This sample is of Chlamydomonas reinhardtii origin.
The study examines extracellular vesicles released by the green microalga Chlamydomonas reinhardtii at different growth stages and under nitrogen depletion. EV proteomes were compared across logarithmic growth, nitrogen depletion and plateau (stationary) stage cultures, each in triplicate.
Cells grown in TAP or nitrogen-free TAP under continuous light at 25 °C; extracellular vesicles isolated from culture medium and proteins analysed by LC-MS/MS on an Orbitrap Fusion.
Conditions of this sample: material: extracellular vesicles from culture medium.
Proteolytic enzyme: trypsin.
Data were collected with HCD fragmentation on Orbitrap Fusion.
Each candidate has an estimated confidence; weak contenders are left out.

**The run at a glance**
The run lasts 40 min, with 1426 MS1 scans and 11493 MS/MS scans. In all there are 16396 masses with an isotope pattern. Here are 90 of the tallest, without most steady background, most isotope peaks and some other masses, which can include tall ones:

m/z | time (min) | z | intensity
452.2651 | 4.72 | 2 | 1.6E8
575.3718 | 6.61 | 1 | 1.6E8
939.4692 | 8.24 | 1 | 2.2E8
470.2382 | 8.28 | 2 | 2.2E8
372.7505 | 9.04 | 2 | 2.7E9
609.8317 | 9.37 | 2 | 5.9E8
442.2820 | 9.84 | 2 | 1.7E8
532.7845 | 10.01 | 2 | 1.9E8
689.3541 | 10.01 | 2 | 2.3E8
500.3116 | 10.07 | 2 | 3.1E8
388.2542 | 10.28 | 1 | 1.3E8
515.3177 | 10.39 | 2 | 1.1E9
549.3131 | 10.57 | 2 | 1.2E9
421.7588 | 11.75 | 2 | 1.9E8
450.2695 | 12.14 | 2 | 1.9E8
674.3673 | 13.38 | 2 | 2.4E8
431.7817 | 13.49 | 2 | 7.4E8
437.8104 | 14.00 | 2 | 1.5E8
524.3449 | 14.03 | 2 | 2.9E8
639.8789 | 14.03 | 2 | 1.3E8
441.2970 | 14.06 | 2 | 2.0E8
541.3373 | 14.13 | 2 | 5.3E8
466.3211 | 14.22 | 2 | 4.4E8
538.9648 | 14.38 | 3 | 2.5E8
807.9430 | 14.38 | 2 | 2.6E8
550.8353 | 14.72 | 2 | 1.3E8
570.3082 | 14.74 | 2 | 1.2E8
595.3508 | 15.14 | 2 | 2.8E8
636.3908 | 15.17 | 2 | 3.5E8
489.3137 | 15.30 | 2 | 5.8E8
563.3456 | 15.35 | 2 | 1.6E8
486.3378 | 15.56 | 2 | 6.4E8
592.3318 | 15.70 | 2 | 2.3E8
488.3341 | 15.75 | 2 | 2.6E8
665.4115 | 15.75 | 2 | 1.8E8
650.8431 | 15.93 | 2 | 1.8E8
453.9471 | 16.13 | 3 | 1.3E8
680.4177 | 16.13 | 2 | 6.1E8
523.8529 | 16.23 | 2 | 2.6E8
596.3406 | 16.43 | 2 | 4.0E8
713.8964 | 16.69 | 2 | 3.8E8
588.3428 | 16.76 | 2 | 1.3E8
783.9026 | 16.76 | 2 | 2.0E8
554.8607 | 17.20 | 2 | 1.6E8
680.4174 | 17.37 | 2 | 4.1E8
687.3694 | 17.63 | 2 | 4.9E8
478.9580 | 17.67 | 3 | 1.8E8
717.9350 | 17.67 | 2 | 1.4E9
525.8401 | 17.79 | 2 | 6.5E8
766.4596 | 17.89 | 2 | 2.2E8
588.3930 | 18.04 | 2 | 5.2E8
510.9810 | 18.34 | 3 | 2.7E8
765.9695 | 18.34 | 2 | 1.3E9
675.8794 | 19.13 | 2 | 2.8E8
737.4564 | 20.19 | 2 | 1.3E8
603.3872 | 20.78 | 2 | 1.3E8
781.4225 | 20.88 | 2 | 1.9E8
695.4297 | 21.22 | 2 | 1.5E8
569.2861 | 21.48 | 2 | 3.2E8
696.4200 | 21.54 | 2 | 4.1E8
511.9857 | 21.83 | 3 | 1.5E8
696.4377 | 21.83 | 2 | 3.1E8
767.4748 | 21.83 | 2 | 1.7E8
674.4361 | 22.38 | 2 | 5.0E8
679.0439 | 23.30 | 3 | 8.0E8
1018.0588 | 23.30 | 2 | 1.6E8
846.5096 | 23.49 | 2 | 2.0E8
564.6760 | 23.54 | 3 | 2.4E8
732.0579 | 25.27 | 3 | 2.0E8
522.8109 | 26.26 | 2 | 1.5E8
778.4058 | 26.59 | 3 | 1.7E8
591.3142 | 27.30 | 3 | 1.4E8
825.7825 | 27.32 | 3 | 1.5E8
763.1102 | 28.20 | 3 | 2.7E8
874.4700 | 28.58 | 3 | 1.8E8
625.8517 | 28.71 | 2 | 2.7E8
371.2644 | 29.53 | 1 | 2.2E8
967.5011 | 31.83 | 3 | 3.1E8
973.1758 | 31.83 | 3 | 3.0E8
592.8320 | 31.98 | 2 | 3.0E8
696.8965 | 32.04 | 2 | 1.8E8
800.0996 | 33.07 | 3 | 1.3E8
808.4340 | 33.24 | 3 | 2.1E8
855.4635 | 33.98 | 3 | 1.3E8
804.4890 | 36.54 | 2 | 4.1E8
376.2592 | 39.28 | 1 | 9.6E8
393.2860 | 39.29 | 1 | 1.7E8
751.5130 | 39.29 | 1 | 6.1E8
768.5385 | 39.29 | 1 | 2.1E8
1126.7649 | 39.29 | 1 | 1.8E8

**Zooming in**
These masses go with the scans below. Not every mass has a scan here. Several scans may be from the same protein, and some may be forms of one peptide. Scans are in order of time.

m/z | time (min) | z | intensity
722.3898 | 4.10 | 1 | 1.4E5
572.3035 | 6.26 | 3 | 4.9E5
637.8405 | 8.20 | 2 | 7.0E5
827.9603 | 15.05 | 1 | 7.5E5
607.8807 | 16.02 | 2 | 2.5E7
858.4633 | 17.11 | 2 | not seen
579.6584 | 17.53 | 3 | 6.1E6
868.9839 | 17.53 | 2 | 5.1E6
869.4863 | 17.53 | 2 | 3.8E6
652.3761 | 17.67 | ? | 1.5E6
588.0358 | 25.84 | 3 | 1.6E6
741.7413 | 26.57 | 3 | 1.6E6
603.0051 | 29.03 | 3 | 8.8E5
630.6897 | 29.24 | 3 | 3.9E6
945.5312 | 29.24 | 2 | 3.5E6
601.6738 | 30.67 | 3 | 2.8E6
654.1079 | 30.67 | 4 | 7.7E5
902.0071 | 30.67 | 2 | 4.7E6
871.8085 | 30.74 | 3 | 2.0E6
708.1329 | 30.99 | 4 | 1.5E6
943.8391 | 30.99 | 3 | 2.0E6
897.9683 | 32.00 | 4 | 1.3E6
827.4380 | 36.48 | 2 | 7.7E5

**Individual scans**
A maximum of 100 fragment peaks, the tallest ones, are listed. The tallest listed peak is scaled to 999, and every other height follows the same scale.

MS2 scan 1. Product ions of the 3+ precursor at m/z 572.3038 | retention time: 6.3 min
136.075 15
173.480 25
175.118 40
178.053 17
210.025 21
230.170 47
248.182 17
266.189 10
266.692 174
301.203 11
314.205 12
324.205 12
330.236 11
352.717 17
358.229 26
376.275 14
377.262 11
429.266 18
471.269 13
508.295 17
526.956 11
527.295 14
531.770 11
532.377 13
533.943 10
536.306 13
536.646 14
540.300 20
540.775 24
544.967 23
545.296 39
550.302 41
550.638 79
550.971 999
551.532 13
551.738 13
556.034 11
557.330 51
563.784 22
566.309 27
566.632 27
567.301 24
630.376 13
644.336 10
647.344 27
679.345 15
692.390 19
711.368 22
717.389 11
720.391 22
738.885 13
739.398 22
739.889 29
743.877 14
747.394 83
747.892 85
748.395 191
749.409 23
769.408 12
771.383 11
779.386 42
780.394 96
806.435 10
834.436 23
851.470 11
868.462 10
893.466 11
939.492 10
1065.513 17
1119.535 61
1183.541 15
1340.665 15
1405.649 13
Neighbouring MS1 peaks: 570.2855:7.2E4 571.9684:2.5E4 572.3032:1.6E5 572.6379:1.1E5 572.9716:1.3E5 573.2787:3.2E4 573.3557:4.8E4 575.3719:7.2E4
Sequences that fit:
1. [+229.1629]-QAQYNSM[+15.9949]DK[+229.1629]R, 0.95
From: Intraflagellar transport protein 74 (IFT74, Q6RCE1)
Peak annotations:
| m/z | ion |
|---|---|
| 136.08 | immonium Y |
| 175.12 | y1 |
| 230.17 | whole tag |
| 266.69 | y2++ |
| 324.21 | y3++ |
| 330.24 | a1 |
| 358.23 | b1 |
| 429.27 | b2 |
| 532.38 | y2 |
| 540.30 | b3-NH3 |
| 550.97 | precursor-CH4SO+++ |
| 557.33 | b3 |
| 566.31 | precursor-H2O+++ |
| 566.63 | precursor-NH3+++ |
| 630.38 | y3-NH3 |
| 647.34 | y9-CH4SO++ |
| 679.35 | y9++ |
| 692.39 | a4 |
| 720.39 | b4 |
| 806.44 | a5 |
| 834.44 | b5 |
| 1119.54 | b8-CH4SO |
| 1183.54 | b8 |
| 1340.67 | y9-NH3 |

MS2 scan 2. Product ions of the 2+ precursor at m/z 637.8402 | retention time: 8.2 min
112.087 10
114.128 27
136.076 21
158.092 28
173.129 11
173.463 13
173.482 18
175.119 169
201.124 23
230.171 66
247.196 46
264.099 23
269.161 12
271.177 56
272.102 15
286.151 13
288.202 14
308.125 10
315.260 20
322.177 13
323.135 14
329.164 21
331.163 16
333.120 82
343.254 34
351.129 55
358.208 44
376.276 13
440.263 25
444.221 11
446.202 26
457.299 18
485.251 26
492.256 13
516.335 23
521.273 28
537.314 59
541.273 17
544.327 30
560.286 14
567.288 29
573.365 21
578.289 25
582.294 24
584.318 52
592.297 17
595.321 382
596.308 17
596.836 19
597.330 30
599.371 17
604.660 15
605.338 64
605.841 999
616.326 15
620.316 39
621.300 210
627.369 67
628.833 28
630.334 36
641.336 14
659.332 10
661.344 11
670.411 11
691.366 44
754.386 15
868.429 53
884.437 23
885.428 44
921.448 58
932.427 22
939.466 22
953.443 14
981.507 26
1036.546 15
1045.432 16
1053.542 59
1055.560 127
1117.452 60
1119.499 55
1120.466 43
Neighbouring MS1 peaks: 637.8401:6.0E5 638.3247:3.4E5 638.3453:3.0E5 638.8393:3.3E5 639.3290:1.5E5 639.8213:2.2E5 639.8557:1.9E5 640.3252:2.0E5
Sequences that fit:
1. [+229.1629]-LNSM[+15.9949]PPSQR, 0.90
From: Intraflagellar transport protein 74 (IFT74, Q6RCE1)
Peak annotations:
| m/z | ion |
|---|---|
| 112.09 | immonium R-NH3 |
| 158.09 | y1-NH3 |
| 175.12 | y1 |
| 230.17 | whole tag |
| 286.15 | y2-NH3 |
| 315.26 | a1 |
| 343.25 | b1 |
| 457.30 | b2 |
| 516.34 | a3 |
| 544.33 | b3 |
| 567.29 | y5-NH3 |
| 584.32 | y5 |
| 605.84 | precursor-CH4SO++ |
| 627.37 | b4-CH4SO |
| 628.83 | precursor-H2O++ |
| 691.37 | b4 |
| 754.39 | y7-CH4SO |
| 868.43 | y8-CH4SO |
| 932.43 | y8 |

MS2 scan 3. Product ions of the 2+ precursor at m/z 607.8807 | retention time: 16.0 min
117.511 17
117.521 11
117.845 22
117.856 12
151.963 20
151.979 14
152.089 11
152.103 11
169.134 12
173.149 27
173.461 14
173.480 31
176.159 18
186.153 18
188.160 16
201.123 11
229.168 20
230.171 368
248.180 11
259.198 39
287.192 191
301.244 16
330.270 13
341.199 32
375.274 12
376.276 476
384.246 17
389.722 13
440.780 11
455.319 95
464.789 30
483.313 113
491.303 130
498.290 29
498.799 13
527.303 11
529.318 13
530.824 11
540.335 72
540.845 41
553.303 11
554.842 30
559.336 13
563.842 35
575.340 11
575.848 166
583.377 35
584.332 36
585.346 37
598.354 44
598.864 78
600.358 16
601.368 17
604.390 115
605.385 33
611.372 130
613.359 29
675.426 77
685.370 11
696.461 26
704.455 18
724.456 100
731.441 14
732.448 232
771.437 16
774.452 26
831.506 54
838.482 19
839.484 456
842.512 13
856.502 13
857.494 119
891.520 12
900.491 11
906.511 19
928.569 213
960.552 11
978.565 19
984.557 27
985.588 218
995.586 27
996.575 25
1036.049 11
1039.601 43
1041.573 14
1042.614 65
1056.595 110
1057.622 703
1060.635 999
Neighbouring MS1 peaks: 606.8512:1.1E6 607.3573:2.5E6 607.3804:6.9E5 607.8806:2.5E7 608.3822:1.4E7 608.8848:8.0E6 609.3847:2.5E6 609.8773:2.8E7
Sequences that fit:
1. [+229.1629]-GPVGAIDK[+229.1629], 0.99
From: Calcium/calmodulin-dependent protein kinase II association-domain domain-containing protein (CHLRE_16g661850v5, A0A2K3CTK5)
Peak annotations:
| m/z | ion |
|---|---|
| 230.17 | whole tag |
| 259.20 | a1 |
| 287.19 | b1 |
| 376.28 | y1 |
| 384.25 | b2 |
| 455.32 | a3 |
| 464.79 | y7++ |
| 483.31 | b3 |
| 491.30 | y2 |
| 540.34 | b4 |
| 553.30 | internal PVGAID |
| 583.38 | a5 |
| 604.39 | y3 |
| 611.37 | b5 |
| 675.43 | y4 |
| 696.46 | a6 |
| 724.46 | b6 |
| 732.45 | y5 |
| 839.48 | b7 |
| 928.57 | y7 |

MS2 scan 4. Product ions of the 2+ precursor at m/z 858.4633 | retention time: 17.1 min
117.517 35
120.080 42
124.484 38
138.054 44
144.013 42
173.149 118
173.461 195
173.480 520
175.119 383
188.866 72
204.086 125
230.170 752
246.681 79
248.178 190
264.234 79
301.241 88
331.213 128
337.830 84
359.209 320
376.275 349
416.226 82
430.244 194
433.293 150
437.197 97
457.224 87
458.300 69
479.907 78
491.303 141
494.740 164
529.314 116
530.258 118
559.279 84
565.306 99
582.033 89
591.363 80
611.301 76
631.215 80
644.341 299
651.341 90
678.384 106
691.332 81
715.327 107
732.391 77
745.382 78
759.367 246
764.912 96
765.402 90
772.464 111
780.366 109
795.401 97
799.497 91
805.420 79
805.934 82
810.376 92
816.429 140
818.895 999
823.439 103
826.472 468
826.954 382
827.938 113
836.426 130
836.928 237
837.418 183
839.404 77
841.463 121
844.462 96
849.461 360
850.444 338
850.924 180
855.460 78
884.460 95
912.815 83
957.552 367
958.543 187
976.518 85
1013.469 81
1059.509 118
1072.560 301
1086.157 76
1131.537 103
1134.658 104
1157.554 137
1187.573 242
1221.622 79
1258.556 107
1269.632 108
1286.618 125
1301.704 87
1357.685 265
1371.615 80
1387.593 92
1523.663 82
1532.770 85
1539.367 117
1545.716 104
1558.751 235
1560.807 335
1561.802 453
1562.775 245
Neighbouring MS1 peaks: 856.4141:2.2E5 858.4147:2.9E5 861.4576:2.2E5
Sequences that fit:
1. [+229.1629]-EAVDDTAGAAQIVAR, 0.99
From: Uncharacterized protein (CHLRE_06g261800v5, A0A2K3DMS7)
Peak annotations:
| m/z | ion |
|---|---|
| 175.12 | y1 |
| 230.17 | whole tag |
| 331.21 | a1 |
| 359.21 | b1 |
| 430.24 | b2 |
| 458.30 | y4 |
| 529.31 | b3 |
| 644.34 | b4 |
| 759.37 | b5 |
| 849.46 | precursor-H2O++ |
| 957.55 | y10 |
| 1059.51 | b9 |
| 1072.56 | y11 |
| 1187.57 | y12 |
| 1269.63 | y13-NH3 |
| 1357.69 | y14 |

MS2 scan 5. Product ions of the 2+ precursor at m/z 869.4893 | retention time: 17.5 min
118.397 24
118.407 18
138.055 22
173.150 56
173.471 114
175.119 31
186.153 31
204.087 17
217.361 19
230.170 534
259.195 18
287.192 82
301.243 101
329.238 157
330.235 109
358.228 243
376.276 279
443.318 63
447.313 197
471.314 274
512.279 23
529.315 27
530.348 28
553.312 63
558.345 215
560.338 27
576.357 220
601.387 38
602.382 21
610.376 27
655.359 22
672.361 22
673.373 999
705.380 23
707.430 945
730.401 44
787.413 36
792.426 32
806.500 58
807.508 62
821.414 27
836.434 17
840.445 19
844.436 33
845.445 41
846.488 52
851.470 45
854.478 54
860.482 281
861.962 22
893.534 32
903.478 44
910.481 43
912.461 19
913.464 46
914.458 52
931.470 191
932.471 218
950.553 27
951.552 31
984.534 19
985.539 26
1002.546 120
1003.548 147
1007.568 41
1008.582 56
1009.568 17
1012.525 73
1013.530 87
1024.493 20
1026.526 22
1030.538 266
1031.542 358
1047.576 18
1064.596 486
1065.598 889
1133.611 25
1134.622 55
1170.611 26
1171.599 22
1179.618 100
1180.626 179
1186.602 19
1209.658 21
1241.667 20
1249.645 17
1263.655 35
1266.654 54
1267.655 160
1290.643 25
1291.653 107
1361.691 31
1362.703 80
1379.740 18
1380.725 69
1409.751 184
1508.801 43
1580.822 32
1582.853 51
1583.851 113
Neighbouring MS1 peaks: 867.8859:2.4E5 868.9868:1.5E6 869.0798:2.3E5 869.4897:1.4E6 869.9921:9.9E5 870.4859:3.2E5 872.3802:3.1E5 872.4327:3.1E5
Sequences that fit:
1. [+229.1629]-GALSN[+0.9840]GGGSVPYAK[+229.1629] picked at isotope +1, 0.90
From: Flagellar associated protein (CHLRE_14g614850v5, A0A2K3CXH6)
Peak annotations:
| m/z | ion |
|---|---|
| 230.17 | whole tag |
| 259.20 | a1 |
| 287.19 | b1 |
| 330.24 | a2 |
| 358.23 | b2 |
| 376.28 | y1 |
| 443.32 | a3 |
| 447.31 | y2 |
| 471.31 | b3 |
| 530.35 | a4 |
| 558.35 | b4 |
| 610.38 | y3 |
| 655.36 | b5-H2O |
| 673.37 | b5 |
| 707.43 | y4 |
| 730.40 | b6 |
| 787.41 | b7 |
| 806.50 | y5 |
| 807.51 | y5 isotope |
| 844.44 | b8 |
| 845.45 | b8 isotope |
| 893.53 | y6 |
| 903.48 | a9 |
| 913.46 | b9-H2O |
| 931.47 | b9 |
| 932.47 | b9 isotope |
| 950.55 | y7 |
| 951.55 | y7 isotope |
| 1002.55 | a10 |
| 1003.55 | a10 isotope |
| 1007.57 | y8 |
| 1012.53 | b10-H2O |
| 1013.53 | b10-H2O isotope |
| 1030.54 | b10 |
| 1031.54 | b10 isotope |
| 1047.58 | y9-NH3 |
| 1064.60 | y9 |
| 1065.60 | y9 isotope |
| 1179.62 | y10 |
| 1180.63 | y10 isotope |
| 1266.65 | y11 |
| 1267.66 | y11 isotope |
| 1290.64 | b12 |
| 1291.65 | b12 isotope |
| 1361.69 | b13 |
| 1362.70 | y12-NH3 |
| 1379.74 | y12 |

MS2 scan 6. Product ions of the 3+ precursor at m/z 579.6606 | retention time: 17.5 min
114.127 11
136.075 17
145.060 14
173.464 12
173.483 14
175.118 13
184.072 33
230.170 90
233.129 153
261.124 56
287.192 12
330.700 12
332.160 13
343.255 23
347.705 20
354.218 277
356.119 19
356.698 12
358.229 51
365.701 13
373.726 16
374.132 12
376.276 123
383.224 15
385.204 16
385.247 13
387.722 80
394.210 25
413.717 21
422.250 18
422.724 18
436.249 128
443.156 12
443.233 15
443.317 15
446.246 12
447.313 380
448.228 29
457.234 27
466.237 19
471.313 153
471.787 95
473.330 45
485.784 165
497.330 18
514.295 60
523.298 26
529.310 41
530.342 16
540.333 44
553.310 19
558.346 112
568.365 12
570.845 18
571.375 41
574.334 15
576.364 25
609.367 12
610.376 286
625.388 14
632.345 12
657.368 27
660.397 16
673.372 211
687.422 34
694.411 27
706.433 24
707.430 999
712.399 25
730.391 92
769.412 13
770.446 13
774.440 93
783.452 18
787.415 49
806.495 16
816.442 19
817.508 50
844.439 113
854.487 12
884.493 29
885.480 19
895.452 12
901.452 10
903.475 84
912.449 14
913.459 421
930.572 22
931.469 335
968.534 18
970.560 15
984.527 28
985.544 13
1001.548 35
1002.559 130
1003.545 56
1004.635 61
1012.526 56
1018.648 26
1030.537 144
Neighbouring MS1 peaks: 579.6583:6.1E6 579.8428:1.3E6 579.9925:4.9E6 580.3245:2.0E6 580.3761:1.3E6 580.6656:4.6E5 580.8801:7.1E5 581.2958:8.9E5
Sequences that fit:
1. [+229.1629]-GALSN[+0.9840]GGGSVPYAK[+229.1629], 0.99
From: Flagellar associated protein (CHLRE_14g614850v5, A0A2K3CXH6)
Peak annotations:
| m/z | ion |
|---|---|
| 136.08 | immonium Y |
| 145.06 | internal GS |
| 230.17 | whole tag |
| 233.13 | internal PY-CO |
| 261.12 | internal PY |
| 287.19 | b1 |
| 332.16 | internal PYA |
| 354.22 | y4++ |
| 358.23 | b2 |
| 376.28 | y1 |
| 443.32 | a3 |
| 447.31 | y2 |
| 471.31 | b3 |
| 540.33 | b4-H2O |
| 558.35 | b4 |
| 610.38 | y3 |
| 673.37 | b5 |
| 707.43 | y4 |
| 730.39 | b6 |
| 769.41 | b7-H2O |
| 787.42 | b7 |
| 806.50 | y5 |
| 816.44 | a8 |
| 844.44 | b8 |
| 903.48 | a9 |
| 913.46 | b9-H2O |
| 931.47 | b9 |
| 1012.53 | b10-H2O |
| 1030.54 | b10 |

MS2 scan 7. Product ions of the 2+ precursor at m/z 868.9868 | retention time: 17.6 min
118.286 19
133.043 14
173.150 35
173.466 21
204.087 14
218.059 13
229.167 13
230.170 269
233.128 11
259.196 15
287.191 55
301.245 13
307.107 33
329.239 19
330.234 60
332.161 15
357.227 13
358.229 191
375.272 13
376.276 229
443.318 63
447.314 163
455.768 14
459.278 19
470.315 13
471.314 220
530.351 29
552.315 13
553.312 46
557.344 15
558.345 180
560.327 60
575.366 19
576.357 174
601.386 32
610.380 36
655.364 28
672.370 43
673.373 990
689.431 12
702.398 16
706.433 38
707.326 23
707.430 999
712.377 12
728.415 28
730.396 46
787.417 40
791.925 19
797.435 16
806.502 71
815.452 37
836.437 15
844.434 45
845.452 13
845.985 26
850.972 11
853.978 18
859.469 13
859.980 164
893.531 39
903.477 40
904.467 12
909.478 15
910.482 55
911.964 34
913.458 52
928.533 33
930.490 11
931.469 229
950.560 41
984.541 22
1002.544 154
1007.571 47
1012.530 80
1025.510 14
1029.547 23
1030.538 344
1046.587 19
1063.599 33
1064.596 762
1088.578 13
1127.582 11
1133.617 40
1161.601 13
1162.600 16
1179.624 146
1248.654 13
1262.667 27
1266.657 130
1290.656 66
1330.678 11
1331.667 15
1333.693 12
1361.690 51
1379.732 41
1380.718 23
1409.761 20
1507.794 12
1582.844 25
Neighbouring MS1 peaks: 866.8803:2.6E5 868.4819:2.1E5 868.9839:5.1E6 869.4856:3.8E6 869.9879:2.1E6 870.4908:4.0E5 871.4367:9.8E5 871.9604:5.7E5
Same neutral mass as scan 6, in a different charge state and at about the same time. The peaks in common include scan 6's b8, b9, b10, y1, y2, y3, y4 and y5.
Sequences that fit:
1. [+229.1629]-GALSN[+0.9840]GGGSVPYAK[+229.1629], 0.99
From: Flagellar associated protein (CHLRE_14g614850v5, A0A2K3CXH6)
Peak annotations:
| m/z | ion |
|---|---|
| 230.17 | whole tag |
| 259.20 | a1 |
| 287.19 | b1 |
| 330.23 | a2 |
| 332.16 | internal PYA |
| 358.23 | b2 |
| 376.28 | y1 |
| 443.32 | a3 |
| 447.31 | y2 |
| 471.31 | b3 |
| 530.35 | a4 |
| 558.35 | b4 |
| 610.38 | y3 |
| 655.36 | b5-H2O |
| 673.37 | b5 |
| 702.40 | a6 |
| 707.43 | y4 |
| 712.38 | b6-H2O |
| 730.40 | b6 |
| 787.42 | b7 |
| 806.50 | y5 |
| 844.43 | b8 |
| 859.98 | precursor-H2O++ |
| 893.53 | y6 |
| 903.48 | a9 |
| 913.46 | b9-H2O |
| 931.47 | b9 |
| 950.56 | y7 |
| 1002.54 | a10 |
| 1007.57 | y8 |
| 1012.53 | b10-H2O |
| 1030.54 | b10 |
| 1046.59 | y9-H2O |
| 1064.60 | y9 |
| 1127.58 | b11 |
| 1162.60 | y10-NH3 |
| 1179.62 | y10 |
| 1248.65 | y11-H2O |
| 1262.67 | a12 |
| 1266.66 | y11 |
| 1290.66 | b12 |
| 1333.69 | a13 |
| 1361.69 | b13 |
| 1379.73 | y12 |

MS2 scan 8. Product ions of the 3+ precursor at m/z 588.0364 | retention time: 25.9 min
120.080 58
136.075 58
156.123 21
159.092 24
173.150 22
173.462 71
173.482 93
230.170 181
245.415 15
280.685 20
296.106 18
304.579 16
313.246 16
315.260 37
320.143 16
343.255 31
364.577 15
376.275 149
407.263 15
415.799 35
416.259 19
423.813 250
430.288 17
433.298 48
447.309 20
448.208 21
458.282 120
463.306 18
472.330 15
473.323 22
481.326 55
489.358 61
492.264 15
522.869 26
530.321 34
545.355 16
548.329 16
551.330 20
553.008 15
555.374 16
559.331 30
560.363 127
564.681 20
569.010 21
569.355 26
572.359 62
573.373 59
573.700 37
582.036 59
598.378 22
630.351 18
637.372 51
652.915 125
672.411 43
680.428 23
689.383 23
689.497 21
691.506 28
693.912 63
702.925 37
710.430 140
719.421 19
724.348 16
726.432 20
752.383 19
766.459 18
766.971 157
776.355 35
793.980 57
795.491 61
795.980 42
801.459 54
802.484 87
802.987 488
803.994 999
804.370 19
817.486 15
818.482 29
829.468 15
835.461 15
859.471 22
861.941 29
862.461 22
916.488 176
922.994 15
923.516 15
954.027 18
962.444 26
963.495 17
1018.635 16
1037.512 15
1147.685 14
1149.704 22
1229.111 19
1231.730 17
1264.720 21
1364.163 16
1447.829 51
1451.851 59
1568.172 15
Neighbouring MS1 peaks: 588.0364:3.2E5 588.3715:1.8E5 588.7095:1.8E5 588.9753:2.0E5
Sequences that fit:
1. [+229.1629]-IDTLEDK[+229.1629]IK[+229.1629], 0.98
From: Intraflagellar transport protein 74 (IFT74, Q6RCE1)
Peak annotations:
| m/z | ion |
|---|---|
| 230.17 | whole tag |
| 315.26 | a1 |
| 343.26 | b1 |
| 376.28 | y1 |
| 423.81 | y3++ |
| 430.29 | a2 |
| 458.28 | b2 |
| 472.33 | y2-NH3 |
| 481.33 | y4++ |
| 489.36 | y2 |
| 559.33 | b3 |
| 582.04 | precursor-H2O+++ |
| 637.37 | b7++ |
| 652.92 | y7++ |
| 672.41 | b4 |
| 693.91 | b8++ |
| 710.43 | y8++ |
| 801.46 | b5 |
| 916.49 | b6 |

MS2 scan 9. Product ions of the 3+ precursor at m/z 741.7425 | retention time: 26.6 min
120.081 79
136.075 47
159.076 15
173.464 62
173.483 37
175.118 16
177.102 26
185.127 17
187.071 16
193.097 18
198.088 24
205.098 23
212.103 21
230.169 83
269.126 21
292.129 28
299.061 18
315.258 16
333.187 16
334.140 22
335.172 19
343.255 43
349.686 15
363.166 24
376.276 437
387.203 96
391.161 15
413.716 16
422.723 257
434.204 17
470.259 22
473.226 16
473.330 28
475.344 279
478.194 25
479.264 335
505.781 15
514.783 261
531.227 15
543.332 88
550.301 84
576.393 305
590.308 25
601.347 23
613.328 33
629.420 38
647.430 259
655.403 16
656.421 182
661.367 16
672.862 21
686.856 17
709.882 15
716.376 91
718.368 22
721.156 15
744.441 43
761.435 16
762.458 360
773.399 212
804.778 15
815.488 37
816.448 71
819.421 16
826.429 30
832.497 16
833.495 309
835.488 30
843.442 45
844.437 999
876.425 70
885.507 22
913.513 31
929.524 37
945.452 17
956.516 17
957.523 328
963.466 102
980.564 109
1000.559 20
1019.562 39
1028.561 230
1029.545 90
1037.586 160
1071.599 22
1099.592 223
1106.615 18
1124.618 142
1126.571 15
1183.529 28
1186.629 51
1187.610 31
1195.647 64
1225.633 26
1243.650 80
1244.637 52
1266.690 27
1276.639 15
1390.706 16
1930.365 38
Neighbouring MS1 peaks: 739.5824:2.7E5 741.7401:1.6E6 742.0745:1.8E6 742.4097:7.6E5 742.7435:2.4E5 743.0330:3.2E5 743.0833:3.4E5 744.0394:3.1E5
Sequences that fit:
1. [+229.1629]-ISGGGDGALAASGFADATVK[+229.1629], 0.99
From: Flagellar associated protein (CHLRE_14g614850v5, A0A2K3CXH6)
Peak annotations:
| m/z | ion |
|---|---|
| 120.08 | immonium F |
| 159.08 | internal AS |
| 177.10 | internal GF-CO |
| 185.13 | internal AL |
| 187.07 | internal AD |
| 205.10 | internal GF |
| 230.17 | whole tag |
| 292.13 | internal SGF |
| 315.26 | a1 |
| 334.14 | internal FAD |
| 343.26 | b1 |
| 363.17 | internal ASGF |
| 376.28 | y1 |
| 391.16 | internal GFAD |
| 475.34 | y2 |
| 576.39 | y3 |
| 601.35 | b5 |
| 629.42 | y4-H2O |
| 647.43 | y4 |
| 716.38 | b6 |
| 744.44 | y5-H2O |
| 762.46 | y5 |
| 773.40 | b7 |
| 815.49 | y6-H2O |
| 816.45 | a8 |
| 826.43 | b8-H2O |
| 833.50 | y6 |
| 844.44 | b8 |
| 929.52 | a9 |
| 957.52 | b9 |
| 980.56 | y7 |
| 1000.56 | a10 |
| 1028.56 | b10 |
| 1037.59 | y8 |
| 1071.60 | a11 |
| 1099.59 | b11 |
| 1106.62 | y9-H2O |
| 1124.62 | y9 |
| 1186.63 | b12 |
| 1195.65 | y10 |
| 1225.63 | b13-H2O |
| 1243.65 | b13 |
| 1266.69 | y11 |
| 1390.71 | b14 |

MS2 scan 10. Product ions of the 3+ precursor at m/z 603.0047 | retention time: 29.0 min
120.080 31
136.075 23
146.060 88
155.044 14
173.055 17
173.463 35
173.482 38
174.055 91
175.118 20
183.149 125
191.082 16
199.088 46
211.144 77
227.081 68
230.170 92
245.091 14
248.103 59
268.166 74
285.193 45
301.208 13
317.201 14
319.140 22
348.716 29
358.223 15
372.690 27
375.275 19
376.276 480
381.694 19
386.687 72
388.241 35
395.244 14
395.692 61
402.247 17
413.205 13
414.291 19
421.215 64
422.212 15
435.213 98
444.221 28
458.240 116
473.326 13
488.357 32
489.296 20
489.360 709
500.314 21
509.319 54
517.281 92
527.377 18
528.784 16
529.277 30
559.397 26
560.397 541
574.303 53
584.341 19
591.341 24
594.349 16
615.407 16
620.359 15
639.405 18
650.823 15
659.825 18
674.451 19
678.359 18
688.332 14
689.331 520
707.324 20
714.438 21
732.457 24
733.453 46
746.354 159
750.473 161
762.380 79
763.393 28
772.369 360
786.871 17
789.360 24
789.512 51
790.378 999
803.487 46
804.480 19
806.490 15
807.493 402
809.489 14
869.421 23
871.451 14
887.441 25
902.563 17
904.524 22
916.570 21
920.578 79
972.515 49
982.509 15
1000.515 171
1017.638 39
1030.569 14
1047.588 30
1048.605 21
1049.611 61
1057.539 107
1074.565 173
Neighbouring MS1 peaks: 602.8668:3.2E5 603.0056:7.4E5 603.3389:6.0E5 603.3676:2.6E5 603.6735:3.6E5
Sequences that fit:
1. [+229.1629]-SAEGDTPLGW[+3.9949]ALK[+229.1629], 0.90
From: Flagellar associated protein (CHLRE_14g614850v5, A0A2K3CXH6)
Peak annotations:
| m/z | ion |
|---|---|
| 173.06 | internal GD |
| 183.15 | internal PL-CO |
| 211.14 | internal PL |
| 230.17 | whole tag |
| 248.10 | internal GW[+3.9949] |
| 268.17 | internal PLG |
| 317.20 | b1 |
| 319.14 | internal GW[+3.9949]A |
| 376.28 | y1 |
| 388.24 | b2 |
| 458.24 | internal PLGW[+3.9949] |
| 489.36 | y2 |
| 509.32 | y7++ |
| 517.28 | b3 |
| 529.28 | internal PLGW[+3.9949]A |
| 560.40 | y3 |
| 574.30 | b4 |
| 689.33 | b5 |
| 732.46 | y4-H2O |
| 750.47 | y4 |
| 762.38 | a6 |
| 772.37 | b6-H2O |
| 790.38 | b6 |
| 807.49 | y5 |
| 869.42 | b7-H2O |
| 920.58 | y6 |
| 972.52 | a8 |
| 982.51 | b8-H2O |
| 1000.52 | b8 |
| 1017.64 | y7 |
| 1057.54 | b9 |

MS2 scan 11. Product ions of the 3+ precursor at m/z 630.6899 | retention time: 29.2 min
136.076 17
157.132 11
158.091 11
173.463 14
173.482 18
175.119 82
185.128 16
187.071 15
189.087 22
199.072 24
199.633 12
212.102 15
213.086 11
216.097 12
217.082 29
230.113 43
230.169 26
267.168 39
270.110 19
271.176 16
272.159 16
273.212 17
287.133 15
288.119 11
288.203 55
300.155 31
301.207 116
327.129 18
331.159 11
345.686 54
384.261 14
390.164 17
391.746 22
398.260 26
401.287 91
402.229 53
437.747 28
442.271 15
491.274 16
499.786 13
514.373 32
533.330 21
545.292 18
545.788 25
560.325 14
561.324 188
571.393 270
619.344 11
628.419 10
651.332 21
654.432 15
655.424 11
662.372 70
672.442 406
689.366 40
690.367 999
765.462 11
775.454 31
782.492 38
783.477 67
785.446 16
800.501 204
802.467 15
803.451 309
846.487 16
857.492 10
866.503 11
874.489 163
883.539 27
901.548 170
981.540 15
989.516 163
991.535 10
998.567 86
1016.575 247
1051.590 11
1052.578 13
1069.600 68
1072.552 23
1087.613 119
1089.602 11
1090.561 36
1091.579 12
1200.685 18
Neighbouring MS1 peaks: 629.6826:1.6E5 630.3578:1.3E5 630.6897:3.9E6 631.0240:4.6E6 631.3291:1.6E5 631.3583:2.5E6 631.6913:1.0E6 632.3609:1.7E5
Sequences that fit:
1. [+229.1629]-APYELADTQTGILLR, 0.99
From: Flagellar associated protein (CHLRE_14g614850v5, A0A2K3CXH6)
Peak annotations:
| m/z | ion |
|---|---|
| 136.08 | immonium Y |
| 157.13 | internal LA-CO |
| 158.09 | y1-NH3 |
| 175.12 | y1 |
| 185.13 | internal LA |
| 187.07 | internal AD |
| 189.09 | internal DT-CO |
| 199.07 | internal DT-H2O |
| 212.10 | internal TQ-H2O |
| 217.08 | internal DT |
| 230.11 | internal TQ |
| 230.17 | whole tag |
| 270.11 | internal ADT-H2O |
| 271.18 | y2-NH3 |
| 272.16 | internal TGI |
| 273.21 | a1 |
| 287.13 | internal QTG |
| 288.12 | internal ADT |
| 288.20 | y2 |
| 300.16 | internal LAD |
| 301.21 | b1 |
| 331.16 | internal TQT |
| 384.26 | y3-NH3 |
| 390.16 | internal PYE |
| 391.75 | y7-H2O++ |
| 398.26 | b2 |
| 401.29 | y3 |
| 442.27 | y8-H2O++ |
| 499.79 | y9-H2O++ |
| 514.37 | y4 |
| 533.33 | a3 |
| 561.32 | b3 |
| 571.39 | y5 |
| 654.43 | y6-H2O |
| 662.37 | a4 |
| 672.44 | y6 |
| 690.37 | b4 |
| 775.45 | a5 |
| 782.49 | y7-H2O |
| 783.48 | y7-NH3 |
| 785.45 | b5-H2O |
| 800.50 | y7 |
| 803.45 | b5 |
| 874.49 | b6 |
| 883.54 | y8-H2O |
| 901.55 | y8 |
| 989.52 | b7 |
| 998.57 | y9-H2O |
| 1016.58 | y9 |
| 1069.60 | y10-H2O |
| 1072.55 | b8-H2O |
| 1087.61 | y10 |
| 1090.56 | b8 |
| 1200.69 | y11 |

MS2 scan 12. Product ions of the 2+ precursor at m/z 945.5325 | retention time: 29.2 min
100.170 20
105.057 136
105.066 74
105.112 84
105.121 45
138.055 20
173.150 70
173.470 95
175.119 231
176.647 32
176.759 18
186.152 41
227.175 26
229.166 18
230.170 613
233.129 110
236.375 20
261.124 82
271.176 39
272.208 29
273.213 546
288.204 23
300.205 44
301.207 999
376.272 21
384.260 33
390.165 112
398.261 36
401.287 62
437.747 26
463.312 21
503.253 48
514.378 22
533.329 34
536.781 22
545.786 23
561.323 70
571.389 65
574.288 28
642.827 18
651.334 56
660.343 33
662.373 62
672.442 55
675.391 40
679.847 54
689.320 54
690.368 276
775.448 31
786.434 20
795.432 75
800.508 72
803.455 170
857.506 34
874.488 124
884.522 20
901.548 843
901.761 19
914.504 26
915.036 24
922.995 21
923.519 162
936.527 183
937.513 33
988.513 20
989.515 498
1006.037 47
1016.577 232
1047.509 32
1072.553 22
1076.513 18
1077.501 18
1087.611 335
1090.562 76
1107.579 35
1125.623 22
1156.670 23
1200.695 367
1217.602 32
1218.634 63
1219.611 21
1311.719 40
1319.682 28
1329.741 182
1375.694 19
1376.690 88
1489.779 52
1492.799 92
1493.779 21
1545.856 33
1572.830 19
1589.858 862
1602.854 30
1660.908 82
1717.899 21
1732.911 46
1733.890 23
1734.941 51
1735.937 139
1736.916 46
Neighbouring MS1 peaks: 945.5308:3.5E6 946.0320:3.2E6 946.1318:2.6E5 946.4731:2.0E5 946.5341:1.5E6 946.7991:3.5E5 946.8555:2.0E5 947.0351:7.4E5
Same neutral mass as scan 11, at another charge and at about the same time. The peaks in common include scan 11's y3, y5, y6, y7, y8, y9, y10 and y11.
Sequences that fit:
1. [+229.1629]-APYELADTQTGILLR, 0.99
From: Flagellar associated protein (CHLRE_14g614850v5, A0A2K3CXH6)
Peak annotations:
| m/z | ion |
|---|---|
| 175.12 | y1 |
| 227.18 | internal IL |
| 230.17 | whole tag |
| 233.13 | internal PY-CO |
| 261.12 | internal PY |
| 271.18 | y2-NH3 |
| 273.21 | a1 |
| 288.20 | y2 |
| 301.21 | b1 |
| 384.26 | y3-NH3 |
| 390.17 | internal PYE |
| 398.26 | b2 |
| 401.29 | y3 |
| 503.25 | internal PYEL |
| 533.33 | a3 |
| 561.32 | b3 |
| 571.39 | y5 |
| 574.29 | internal PYELA |
| 662.37 | a4 |
| 672.44 | y6 |
| 689.32 | internal PYELAD |
| 690.37 | b4 |
| 786.43 | y14-H2O++ |
| 795.43 | y14++ |
| 800.51 | y7 |
| 803.46 | b5 |
| 874.49 | b6 |
| 884.52 | y8-NH3 |
| 901.55 | y8 |
| 936.53 | precursor-H2O++ |
| 989.52 | b7 |
| 1016.58 | y9 |
| 1072.55 | b8-H2O |
| 1087.61 | y10 |
| 1090.56 | b8 |
| 1200.70 | y11 |
| 1218.63 | b9 |
| 1311.72 | y12-H2O |
| 1319.68 | b10 |
| 1329.74 | y12 |
| 1376.69 | b11 |
| 1489.78 | b12 |
| 1492.80 | y13 |
| 1572.83 | y14-NH3 |
| 1589.86 | y14 |
| 1602.85 | b13 |

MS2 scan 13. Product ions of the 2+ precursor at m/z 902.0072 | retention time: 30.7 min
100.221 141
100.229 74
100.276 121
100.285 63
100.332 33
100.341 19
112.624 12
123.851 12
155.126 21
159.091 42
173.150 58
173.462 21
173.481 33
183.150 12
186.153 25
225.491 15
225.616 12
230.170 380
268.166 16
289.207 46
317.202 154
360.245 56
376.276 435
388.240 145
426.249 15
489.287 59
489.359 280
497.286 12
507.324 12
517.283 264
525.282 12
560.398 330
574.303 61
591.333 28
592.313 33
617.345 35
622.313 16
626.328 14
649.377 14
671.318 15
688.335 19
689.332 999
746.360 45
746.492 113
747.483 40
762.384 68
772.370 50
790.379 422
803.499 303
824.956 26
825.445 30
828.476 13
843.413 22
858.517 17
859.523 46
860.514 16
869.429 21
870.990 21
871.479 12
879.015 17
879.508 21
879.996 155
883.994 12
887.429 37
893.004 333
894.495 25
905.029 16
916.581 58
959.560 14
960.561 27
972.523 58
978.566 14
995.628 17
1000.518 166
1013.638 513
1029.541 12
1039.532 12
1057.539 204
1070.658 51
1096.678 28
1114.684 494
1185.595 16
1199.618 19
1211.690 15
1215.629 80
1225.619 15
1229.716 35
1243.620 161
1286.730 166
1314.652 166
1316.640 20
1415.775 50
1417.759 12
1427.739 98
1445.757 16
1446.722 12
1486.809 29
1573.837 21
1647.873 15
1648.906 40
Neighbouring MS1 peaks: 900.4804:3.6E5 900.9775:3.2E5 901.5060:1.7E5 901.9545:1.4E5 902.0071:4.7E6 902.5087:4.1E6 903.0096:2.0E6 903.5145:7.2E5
Against scan 10, the neutral mass is about 3.99 Da lighter. Recurring here: that scan's b4, b5, b6, b8, b9, y1, y2 and y3. Shifted by that mass, divided by the ion's charge: that scan's y5 to 803.50, y6 to 916.58, y7 to 1013.64, y7++ to 507.32.
Sequences that fit:
1. [+229.1629]-SAEGDTPLGWALK[+229.1629], 0.99
From: Flagellar associated protein (CHLRE_14g614850v5, A0A2K3CXH6)
Peak annotations:
| m/z | ion |
|---|---|
| 159.09 | immonium W |
| 230.17 | whole tag |
| 268.17 | internal PLG |
| 289.21 | a1 |
| 317.20 | b1 |
| 360.25 | a2 |
| 376.28 | y1 |
| 388.24 | b2 |
| 489.29 | a3 |
| 489.36 | y2 |
| 507.32 | y7++ |
| 517.28 | b3 |
| 525.28 | internal PLGWA |
| 560.40 | y3 |
| 574.30 | b4 |
| 671.32 | b5-H2O |
| 689.33 | b5 |
| 762.38 | a6 |
| 772.37 | b6-H2O |
| 790.38 | b6 |
| 803.50 | y5 |
| 869.43 | b7-H2O |
| 887.43 | b7 |
| 893.00 | precursor-H2O++ |
| 916.58 | y6 |
| 972.52 | a8 |
| 1000.52 | b8 |
| 1013.64 | y7 |
| 1029.54 | a9 |
| 1039.53 | b9-H2O |
| 1057.54 | b9 |
| 1096.68 | y8-H2O |
| 1114.68 | y8 |
| 1211.69 | y9-H2O |
| 1215.63 | a10 |
| 1225.62 | b10-H2O |
| 1229.72 | y9 |
| 1243.62 | b10 |
| 1286.73 | y10 |
| 1314.65 | b11 |
| 1415.78 | y11 |
| 1427.74 | b12 |
| 1486.81 | y12 |

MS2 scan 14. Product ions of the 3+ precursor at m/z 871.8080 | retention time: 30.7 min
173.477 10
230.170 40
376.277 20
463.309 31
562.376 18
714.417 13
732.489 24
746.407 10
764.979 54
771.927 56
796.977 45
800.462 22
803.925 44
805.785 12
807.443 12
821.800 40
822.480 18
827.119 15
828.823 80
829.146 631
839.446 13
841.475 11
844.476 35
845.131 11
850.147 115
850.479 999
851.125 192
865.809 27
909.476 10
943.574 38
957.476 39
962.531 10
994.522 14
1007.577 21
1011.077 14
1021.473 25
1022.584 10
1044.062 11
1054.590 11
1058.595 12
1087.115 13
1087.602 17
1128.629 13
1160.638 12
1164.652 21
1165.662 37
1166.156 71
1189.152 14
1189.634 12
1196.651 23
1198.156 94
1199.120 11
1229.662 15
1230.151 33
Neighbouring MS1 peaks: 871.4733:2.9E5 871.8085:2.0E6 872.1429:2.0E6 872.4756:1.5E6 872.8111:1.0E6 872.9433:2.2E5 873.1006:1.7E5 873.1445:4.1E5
Sequences that fit:
1. [+229.1629]-M[+15.9949]ESALEDLK[+229.1629]DAGM[+15.9949]GLVSK[+229.1629], 0.90
From: Flagellar associated protein (CHLRE_14g614850v5, A0A2K3CXH6)
Peak annotations:
| m/z | ion |
|---|---|
| 230.17 | whole tag |
| 376.28 | y1 |
| 463.31 | y2 |
| 562.38 | y3 |
| 732.49 | y5 |
| 746.41 | b9++ |
| 764.98 | y11-CH4SO++ |
| 796.98 | y11++ |
| 803.93 | b10++ |
| 839.45 | b11++ |
| 850.48 | precursor-CH4SO+++ |
| 865.81 | precursor-H2O+++ |
| 943.57 | y8-CH4SO |
| 957.48 | b7-CH4SO |
| 1007.58 | y8 |
| 1011.08 | y15++ |
| 1021.47 | b7 |
| 1022.58 | y16-CH4SO++ |
| 1054.59 | y16++ |

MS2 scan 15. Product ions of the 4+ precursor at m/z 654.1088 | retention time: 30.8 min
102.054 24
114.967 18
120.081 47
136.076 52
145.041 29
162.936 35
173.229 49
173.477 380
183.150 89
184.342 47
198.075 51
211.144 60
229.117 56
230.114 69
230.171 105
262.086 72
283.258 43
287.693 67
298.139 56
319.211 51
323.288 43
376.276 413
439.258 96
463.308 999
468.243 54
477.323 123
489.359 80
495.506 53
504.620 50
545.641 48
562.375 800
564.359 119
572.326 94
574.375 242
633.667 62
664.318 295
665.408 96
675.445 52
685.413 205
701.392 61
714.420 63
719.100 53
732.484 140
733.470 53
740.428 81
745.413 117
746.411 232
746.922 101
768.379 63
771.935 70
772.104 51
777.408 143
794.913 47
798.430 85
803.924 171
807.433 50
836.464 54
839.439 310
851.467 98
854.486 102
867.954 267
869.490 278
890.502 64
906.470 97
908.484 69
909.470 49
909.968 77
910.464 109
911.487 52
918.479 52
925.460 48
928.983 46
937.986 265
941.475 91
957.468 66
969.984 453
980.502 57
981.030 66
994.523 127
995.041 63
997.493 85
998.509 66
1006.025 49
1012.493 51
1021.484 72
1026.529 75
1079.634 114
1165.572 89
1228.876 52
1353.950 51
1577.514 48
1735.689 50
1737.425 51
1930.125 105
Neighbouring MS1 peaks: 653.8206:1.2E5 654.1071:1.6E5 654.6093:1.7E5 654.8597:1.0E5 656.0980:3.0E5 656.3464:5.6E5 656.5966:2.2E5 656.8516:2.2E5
Same neutral mass as scan 14, in a different charge state and at about the same time. Shared peaks include that scan's b7, b9++, b10++, b11++, y1, y2, y3 and y5.
Sequences that fit:
1. [+229.1629]-M[+15.9949]ESALEDLK[+229.1629]DAGM[+15.9949]GLVSK[+229.1629], 0.99
From: Flagellar associated protein (CHLRE_14g614850v5, A0A2K3CXH6)
Peak annotations:
| m/z | ion |
|---|---|
| 102.05 | immonium E |
| 229.12 | internal DL |
| 230.17 | whole tag |
| 262.09 | internal GM[+15.9949]G |
| 376.28 | y1 |
| 463.31 | y2 |
| 562.38 | y3 |
| 664.32 | b4 |
| 732.48 | y5 |
| 740.43 | y10++ |
| 746.41 | b9++ |
| 777.41 | b5 |
| 794.91 | b10-H2O++ |
| 803.92 | b10++ |
| 839.44 | b11++ |
| 854.49 | y12++ |
| 867.95 | b12++ |
| 941.48 | b13++ |
| 957.47 | b7-CH4SO |
| 969.98 | b14++ |
| 1021.48 | b7 |
| 1026.53 | b15++ |

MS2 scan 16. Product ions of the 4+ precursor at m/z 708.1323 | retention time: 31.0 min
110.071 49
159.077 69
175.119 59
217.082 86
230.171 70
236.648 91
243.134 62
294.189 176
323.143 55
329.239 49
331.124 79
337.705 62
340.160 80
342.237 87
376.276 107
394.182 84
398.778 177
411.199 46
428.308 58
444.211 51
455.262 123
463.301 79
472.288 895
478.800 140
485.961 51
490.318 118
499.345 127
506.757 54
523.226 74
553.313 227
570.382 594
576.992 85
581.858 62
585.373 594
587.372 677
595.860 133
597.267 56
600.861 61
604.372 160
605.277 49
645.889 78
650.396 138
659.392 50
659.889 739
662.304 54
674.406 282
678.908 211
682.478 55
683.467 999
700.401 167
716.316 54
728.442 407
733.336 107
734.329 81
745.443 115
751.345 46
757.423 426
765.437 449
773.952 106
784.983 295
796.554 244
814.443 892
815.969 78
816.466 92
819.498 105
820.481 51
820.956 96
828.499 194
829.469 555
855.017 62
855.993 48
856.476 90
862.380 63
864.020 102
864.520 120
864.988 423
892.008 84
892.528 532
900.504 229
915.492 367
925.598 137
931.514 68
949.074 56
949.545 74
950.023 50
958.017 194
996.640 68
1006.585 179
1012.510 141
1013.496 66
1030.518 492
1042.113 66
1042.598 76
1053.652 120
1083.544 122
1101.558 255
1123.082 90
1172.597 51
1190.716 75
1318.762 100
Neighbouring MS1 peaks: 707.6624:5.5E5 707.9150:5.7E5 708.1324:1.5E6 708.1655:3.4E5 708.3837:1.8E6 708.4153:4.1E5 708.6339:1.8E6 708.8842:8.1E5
Sequences that fit:
1. [+229.1629]-VVAALLEAGHQPNQAADTGGDIPLSR, 0.99
From: Flagellar associated protein (CHLRE_14g614850v5, A0A2K3CXH6)
Peak annotations:
| m/z | ion |
|---|---|
| 110.07 | immonium H |
| 159.08 | internal TG |
| 175.12 | y1 |
| 217.08 | internal DT |
| 230.17 | whole tag |
| 236.65 | y4++ |
| 243.13 | internal LE |
| 329.24 | b1 |
| 331.12 | internal DTGG |
| 340.16 | internal QPN |
| 394.18 | internal AGHQ |
| 411.20 | internal PNQA |
| 428.31 | b2 |
| 455.26 | y4-NH3 |
| 472.29 | y4 |
| 499.35 | b3 |
| 506.76 | y10-H2O++ |
| 570.38 | b4 |
| 585.37 | y5 |
| 595.86 | b10++ |
| 597.27 | internal PNQAAD |
| 659.89 | b11++ |
| 683.47 | b5 |
| 700.40 | y6 |
| 757.42 | y7 |
| 765.44 | b13++ |
| 796.55 | b6 |
| 814.44 | y8 |
| 820.96 | b14-NH3++ |
| 829.47 | b14++ |
| 856.48 | b15-NH3++ |
| 864.99 | b15++ |
| 900.50 | b16++ |
| 915.49 | y9 |
| 925.60 | b7 |
| 958.02 | b17++ |
| 996.64 | b8 |
| 1012.51 | y10-H2O |
| 1013.50 | y10-NH3 |
| 1030.52 | y10 |
| 1053.65 | b9 |
| 1083.54 | y11-H2O |
| 1101.56 | y11 |
| 1123.08 | b21++ |
| 1172.60 | y12 |
| 1190.72 | b10 |
| 1318.76 | b11 |

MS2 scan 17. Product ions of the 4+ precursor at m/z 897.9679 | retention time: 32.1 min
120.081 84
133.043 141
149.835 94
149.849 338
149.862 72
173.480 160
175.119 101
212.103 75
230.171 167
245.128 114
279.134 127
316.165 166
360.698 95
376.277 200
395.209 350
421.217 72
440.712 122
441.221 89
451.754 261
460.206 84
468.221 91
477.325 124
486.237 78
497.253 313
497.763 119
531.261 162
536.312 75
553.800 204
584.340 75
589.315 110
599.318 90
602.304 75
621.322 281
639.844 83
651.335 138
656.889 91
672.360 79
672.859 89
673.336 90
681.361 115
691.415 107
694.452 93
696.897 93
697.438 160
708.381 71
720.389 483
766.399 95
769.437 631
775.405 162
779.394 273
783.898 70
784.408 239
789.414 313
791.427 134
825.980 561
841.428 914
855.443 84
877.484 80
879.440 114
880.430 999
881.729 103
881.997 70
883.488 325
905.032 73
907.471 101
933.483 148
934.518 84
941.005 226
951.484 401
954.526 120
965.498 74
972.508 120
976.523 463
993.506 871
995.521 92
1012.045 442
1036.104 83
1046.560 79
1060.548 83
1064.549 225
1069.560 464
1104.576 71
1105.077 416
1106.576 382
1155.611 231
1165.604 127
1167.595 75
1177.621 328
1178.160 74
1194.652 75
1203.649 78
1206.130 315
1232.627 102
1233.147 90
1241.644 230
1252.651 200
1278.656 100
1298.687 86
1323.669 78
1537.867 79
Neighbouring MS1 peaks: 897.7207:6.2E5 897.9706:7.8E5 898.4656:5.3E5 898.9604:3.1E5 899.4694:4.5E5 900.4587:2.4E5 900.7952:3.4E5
Sequences that fit:
1. [+229.1629]-YGGNVC[+57.0215]LLATTADAADDLPEK[+229.1629]LPAAAGGGAGGR picked at isotope +1, 0.99
From: Flagellar associated protein (CHLRE_14g614850v5, A0A2K3CXH6)
Peak annotations:
| m/z | ion |
|---|---|
| 133.04 | immonium C(cam) |
| 175.12 | y1 |
| 230.17 | whole tag |
| 421.22 | y11++ |
| 531.26 | y7 |
| 602.30 | y8 |
| 621.32 | b4 |
| 673.34 | y9 |
| 720.39 | b5 |
| 769.44 | y15++ |
| 825.98 | y16++ |
| 841.43 | y11 |
| 880.43 | b6 |
| 883.49 | y17++ |
| 941.01 | y18++ |
| 954.53 | y12 |
| 976.52 | y19++ |
| 993.51 | b7 |
| 1012.05 | y20++ |
| 1060.55 | y21-H2O++ |
| 1069.56 | y21++ |
| 1105.08 | y22++ |
| 1106.58 | b8 |
| 1155.61 | y23++ |
| 1177.62 | b9 |
| 1206.13 | y24++ |
| 1232.63 | y25-H2O++ |
| 1233.15 | y25-NH3++ |
| 1241.64 | y25++ |
| 1278.66 | b10 |
| 1537.87 | y15 |

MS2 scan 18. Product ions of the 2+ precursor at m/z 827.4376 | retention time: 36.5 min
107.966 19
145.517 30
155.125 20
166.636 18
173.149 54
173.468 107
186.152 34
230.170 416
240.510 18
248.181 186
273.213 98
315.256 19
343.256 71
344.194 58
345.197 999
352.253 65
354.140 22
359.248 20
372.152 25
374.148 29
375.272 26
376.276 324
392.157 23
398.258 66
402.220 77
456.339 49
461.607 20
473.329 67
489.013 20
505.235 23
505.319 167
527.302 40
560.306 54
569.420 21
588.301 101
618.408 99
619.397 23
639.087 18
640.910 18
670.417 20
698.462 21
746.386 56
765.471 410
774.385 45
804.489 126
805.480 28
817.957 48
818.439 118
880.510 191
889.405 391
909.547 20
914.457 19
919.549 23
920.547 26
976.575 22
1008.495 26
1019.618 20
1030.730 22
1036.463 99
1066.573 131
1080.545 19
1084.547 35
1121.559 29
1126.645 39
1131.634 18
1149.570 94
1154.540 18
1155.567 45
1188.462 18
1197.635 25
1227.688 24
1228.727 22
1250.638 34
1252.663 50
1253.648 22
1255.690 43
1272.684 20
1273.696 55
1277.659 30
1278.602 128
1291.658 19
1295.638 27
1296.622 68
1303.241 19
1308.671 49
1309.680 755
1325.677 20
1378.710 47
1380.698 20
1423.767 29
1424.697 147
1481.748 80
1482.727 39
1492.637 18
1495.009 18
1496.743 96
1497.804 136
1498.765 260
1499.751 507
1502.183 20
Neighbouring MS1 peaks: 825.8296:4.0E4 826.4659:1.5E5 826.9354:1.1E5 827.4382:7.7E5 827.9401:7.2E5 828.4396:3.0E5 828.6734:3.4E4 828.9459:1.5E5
Sequences that fit:
1. [+229.1629]-N[+0.9840]GWWDFLEK[+229.1629], 0.99
From: Flagellar associated protein (CHLRE_14g614850v5, A0A2K3CXH6)
Peak annotations:
| m/z | ion |
|---|---|
| 230.17 | whole tag |
| 345.20 | b1 |
| 359.25 | y1-NH3 |
| 376.28 | y1 |
| 402.22 | b2 |
| 505.32 | y2 |
| 560.31 | a3 |
| 588.30 | b3 |
| 618.41 | y3 |
| 746.39 | a4 |
| 765.47 | y4 |
| 774.39 | b4 |
| 818.44 | precursor-H2O++ |
| 880.51 | y5 |
| 889.41 | b5 |
| 1036.46 | b6 |
| 1066.57 | y6 |
| 1121.56 | a7 |
| 1149.57 | b7 |
| 1252.66 | y7 |
| 1278.60 | b8 |
| 1291.66 | y8-H2O |
| 1309.68 | y8 |

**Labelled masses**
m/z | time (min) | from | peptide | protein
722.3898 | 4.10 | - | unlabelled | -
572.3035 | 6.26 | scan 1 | [+229.1629]-QAQYNSM[+15.9949]DK[+229.1629]R | IFT74
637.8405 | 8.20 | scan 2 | [+229.1629]-LNSM[+15.9949]PPSQR | IFT74
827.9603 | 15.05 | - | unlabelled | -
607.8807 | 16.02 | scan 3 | [+229.1629]-GPVGAIDK[+229.1629] | Calcium/calmodulin-dependent protein kinase II association-domain domain-containing protein (A0A2K3CTK5)
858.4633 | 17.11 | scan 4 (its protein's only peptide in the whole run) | [+229.1629]-EAVDDTAGAAQIVAR | Uncharacterized protein (A0A2K3DMS7) (rests on one peptide)
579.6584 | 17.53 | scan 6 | [+229.1629]-GALSN[+0.9840]GGGSVPYAK[+229.1629] | Flagellar associated protein (A0A2K3CXH6)
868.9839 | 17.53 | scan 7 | [+229.1629]-GALSN[+0.9840]GGGSVPYAK[+229.1629] | Flagellar associated protein (A0A2K3CXH6)
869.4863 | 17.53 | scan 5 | [+229.1629]-GALSN[+0.9840]GGGSVPYAK[+229.1629] picked at isotope +1 | Flagellar associated protein (A0A2K3CXH6)
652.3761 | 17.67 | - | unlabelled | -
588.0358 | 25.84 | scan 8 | [+229.1629]-IDTLEDK[+229.1629]IK[+229.1629] | IFT74
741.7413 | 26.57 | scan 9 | [+229.1629]-ISGGGDGALAASGFADATVK[+229.1629] | Flagellar associated protein (A0A2K3CXH6)
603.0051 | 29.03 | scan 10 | [+229.1629]-SAEGDTPLGW[+3.9949]ALK[+229.1629] | Flagellar associated protein (A0A2K3CXH6)
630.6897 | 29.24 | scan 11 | [+229.1629]-APYELADTQTGILLR | Flagellar associated protein (A0A2K3CXH6)
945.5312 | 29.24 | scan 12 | [+229.1629]-APYELADTQTGILLR | Flagellar associated protein (A0A2K3CXH6)
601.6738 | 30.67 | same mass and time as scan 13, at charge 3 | [+229.1629]-SAEGDTPLGWALK[+229.1629] | Flagellar associated protein (A0A2K3CXH6)
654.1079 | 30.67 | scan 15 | [+229.1629]-M[+15.9949]ESALEDLK[+229.1629]DAGM[+15.9949]GLVSK[+229.1629] | Flagellar associated protein (A0A2K3CXH6)
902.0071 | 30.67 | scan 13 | [+229.1629]-SAEGDTPLGWALK[+229.1629] | Flagellar associated protein (A0A2K3CXH6)
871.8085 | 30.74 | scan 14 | [+229.1629]-M[+15.9949]ESALEDLK[+229.1629]DAGM[+15.9949]GLVSK[+229.1629] | Flagellar associated protein (A0A2K3CXH6)
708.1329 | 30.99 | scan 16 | [+229.1629]-VVAALLEAGHQPNQAADTGGDIPLSR | Flagellar associated protein (A0A2K3CXH6)
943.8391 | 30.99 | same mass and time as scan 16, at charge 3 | [+229.1629]-VVAALLEAGHQPNQAADTGGDIPLSR | Flagellar associated protein (A0A2K3CXH6)
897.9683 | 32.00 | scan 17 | [+229.1629]-YGGNVC[+57.0215]LLATTADAADDLPEK[+229.1629]LPAAAGGGAGGR picked at isotope +1 | Flagellar associated protein (A0A2K3CXH6)
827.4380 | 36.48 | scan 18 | [+229.1629]-N[+0.9840]GWWDFLEK[+229.1629] | Flagellar associated protein (A0A2K3CXH6)

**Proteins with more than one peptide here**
- Scans 1, 2 and 8: 3 peptides of Intraflagellar transport protein 74 (IFT74, Q6RCE1). These scans cover residues 168-177, 261-269 and 502-510 of its 641 residues.
- Scans 5, 6, 7, 9, 10, 11, 12, 13, 14, 15, 16, 17 and 18: 8 peptides of Flagellar associated protein (CHLRE_14g614850v5, A0A2K3CXH6). These scans cover residues 184-192, 209-221, 422-447, 663-695, 769-788, 1209-1226, 1626-1639 and 1747-1761 of its 2057 residues.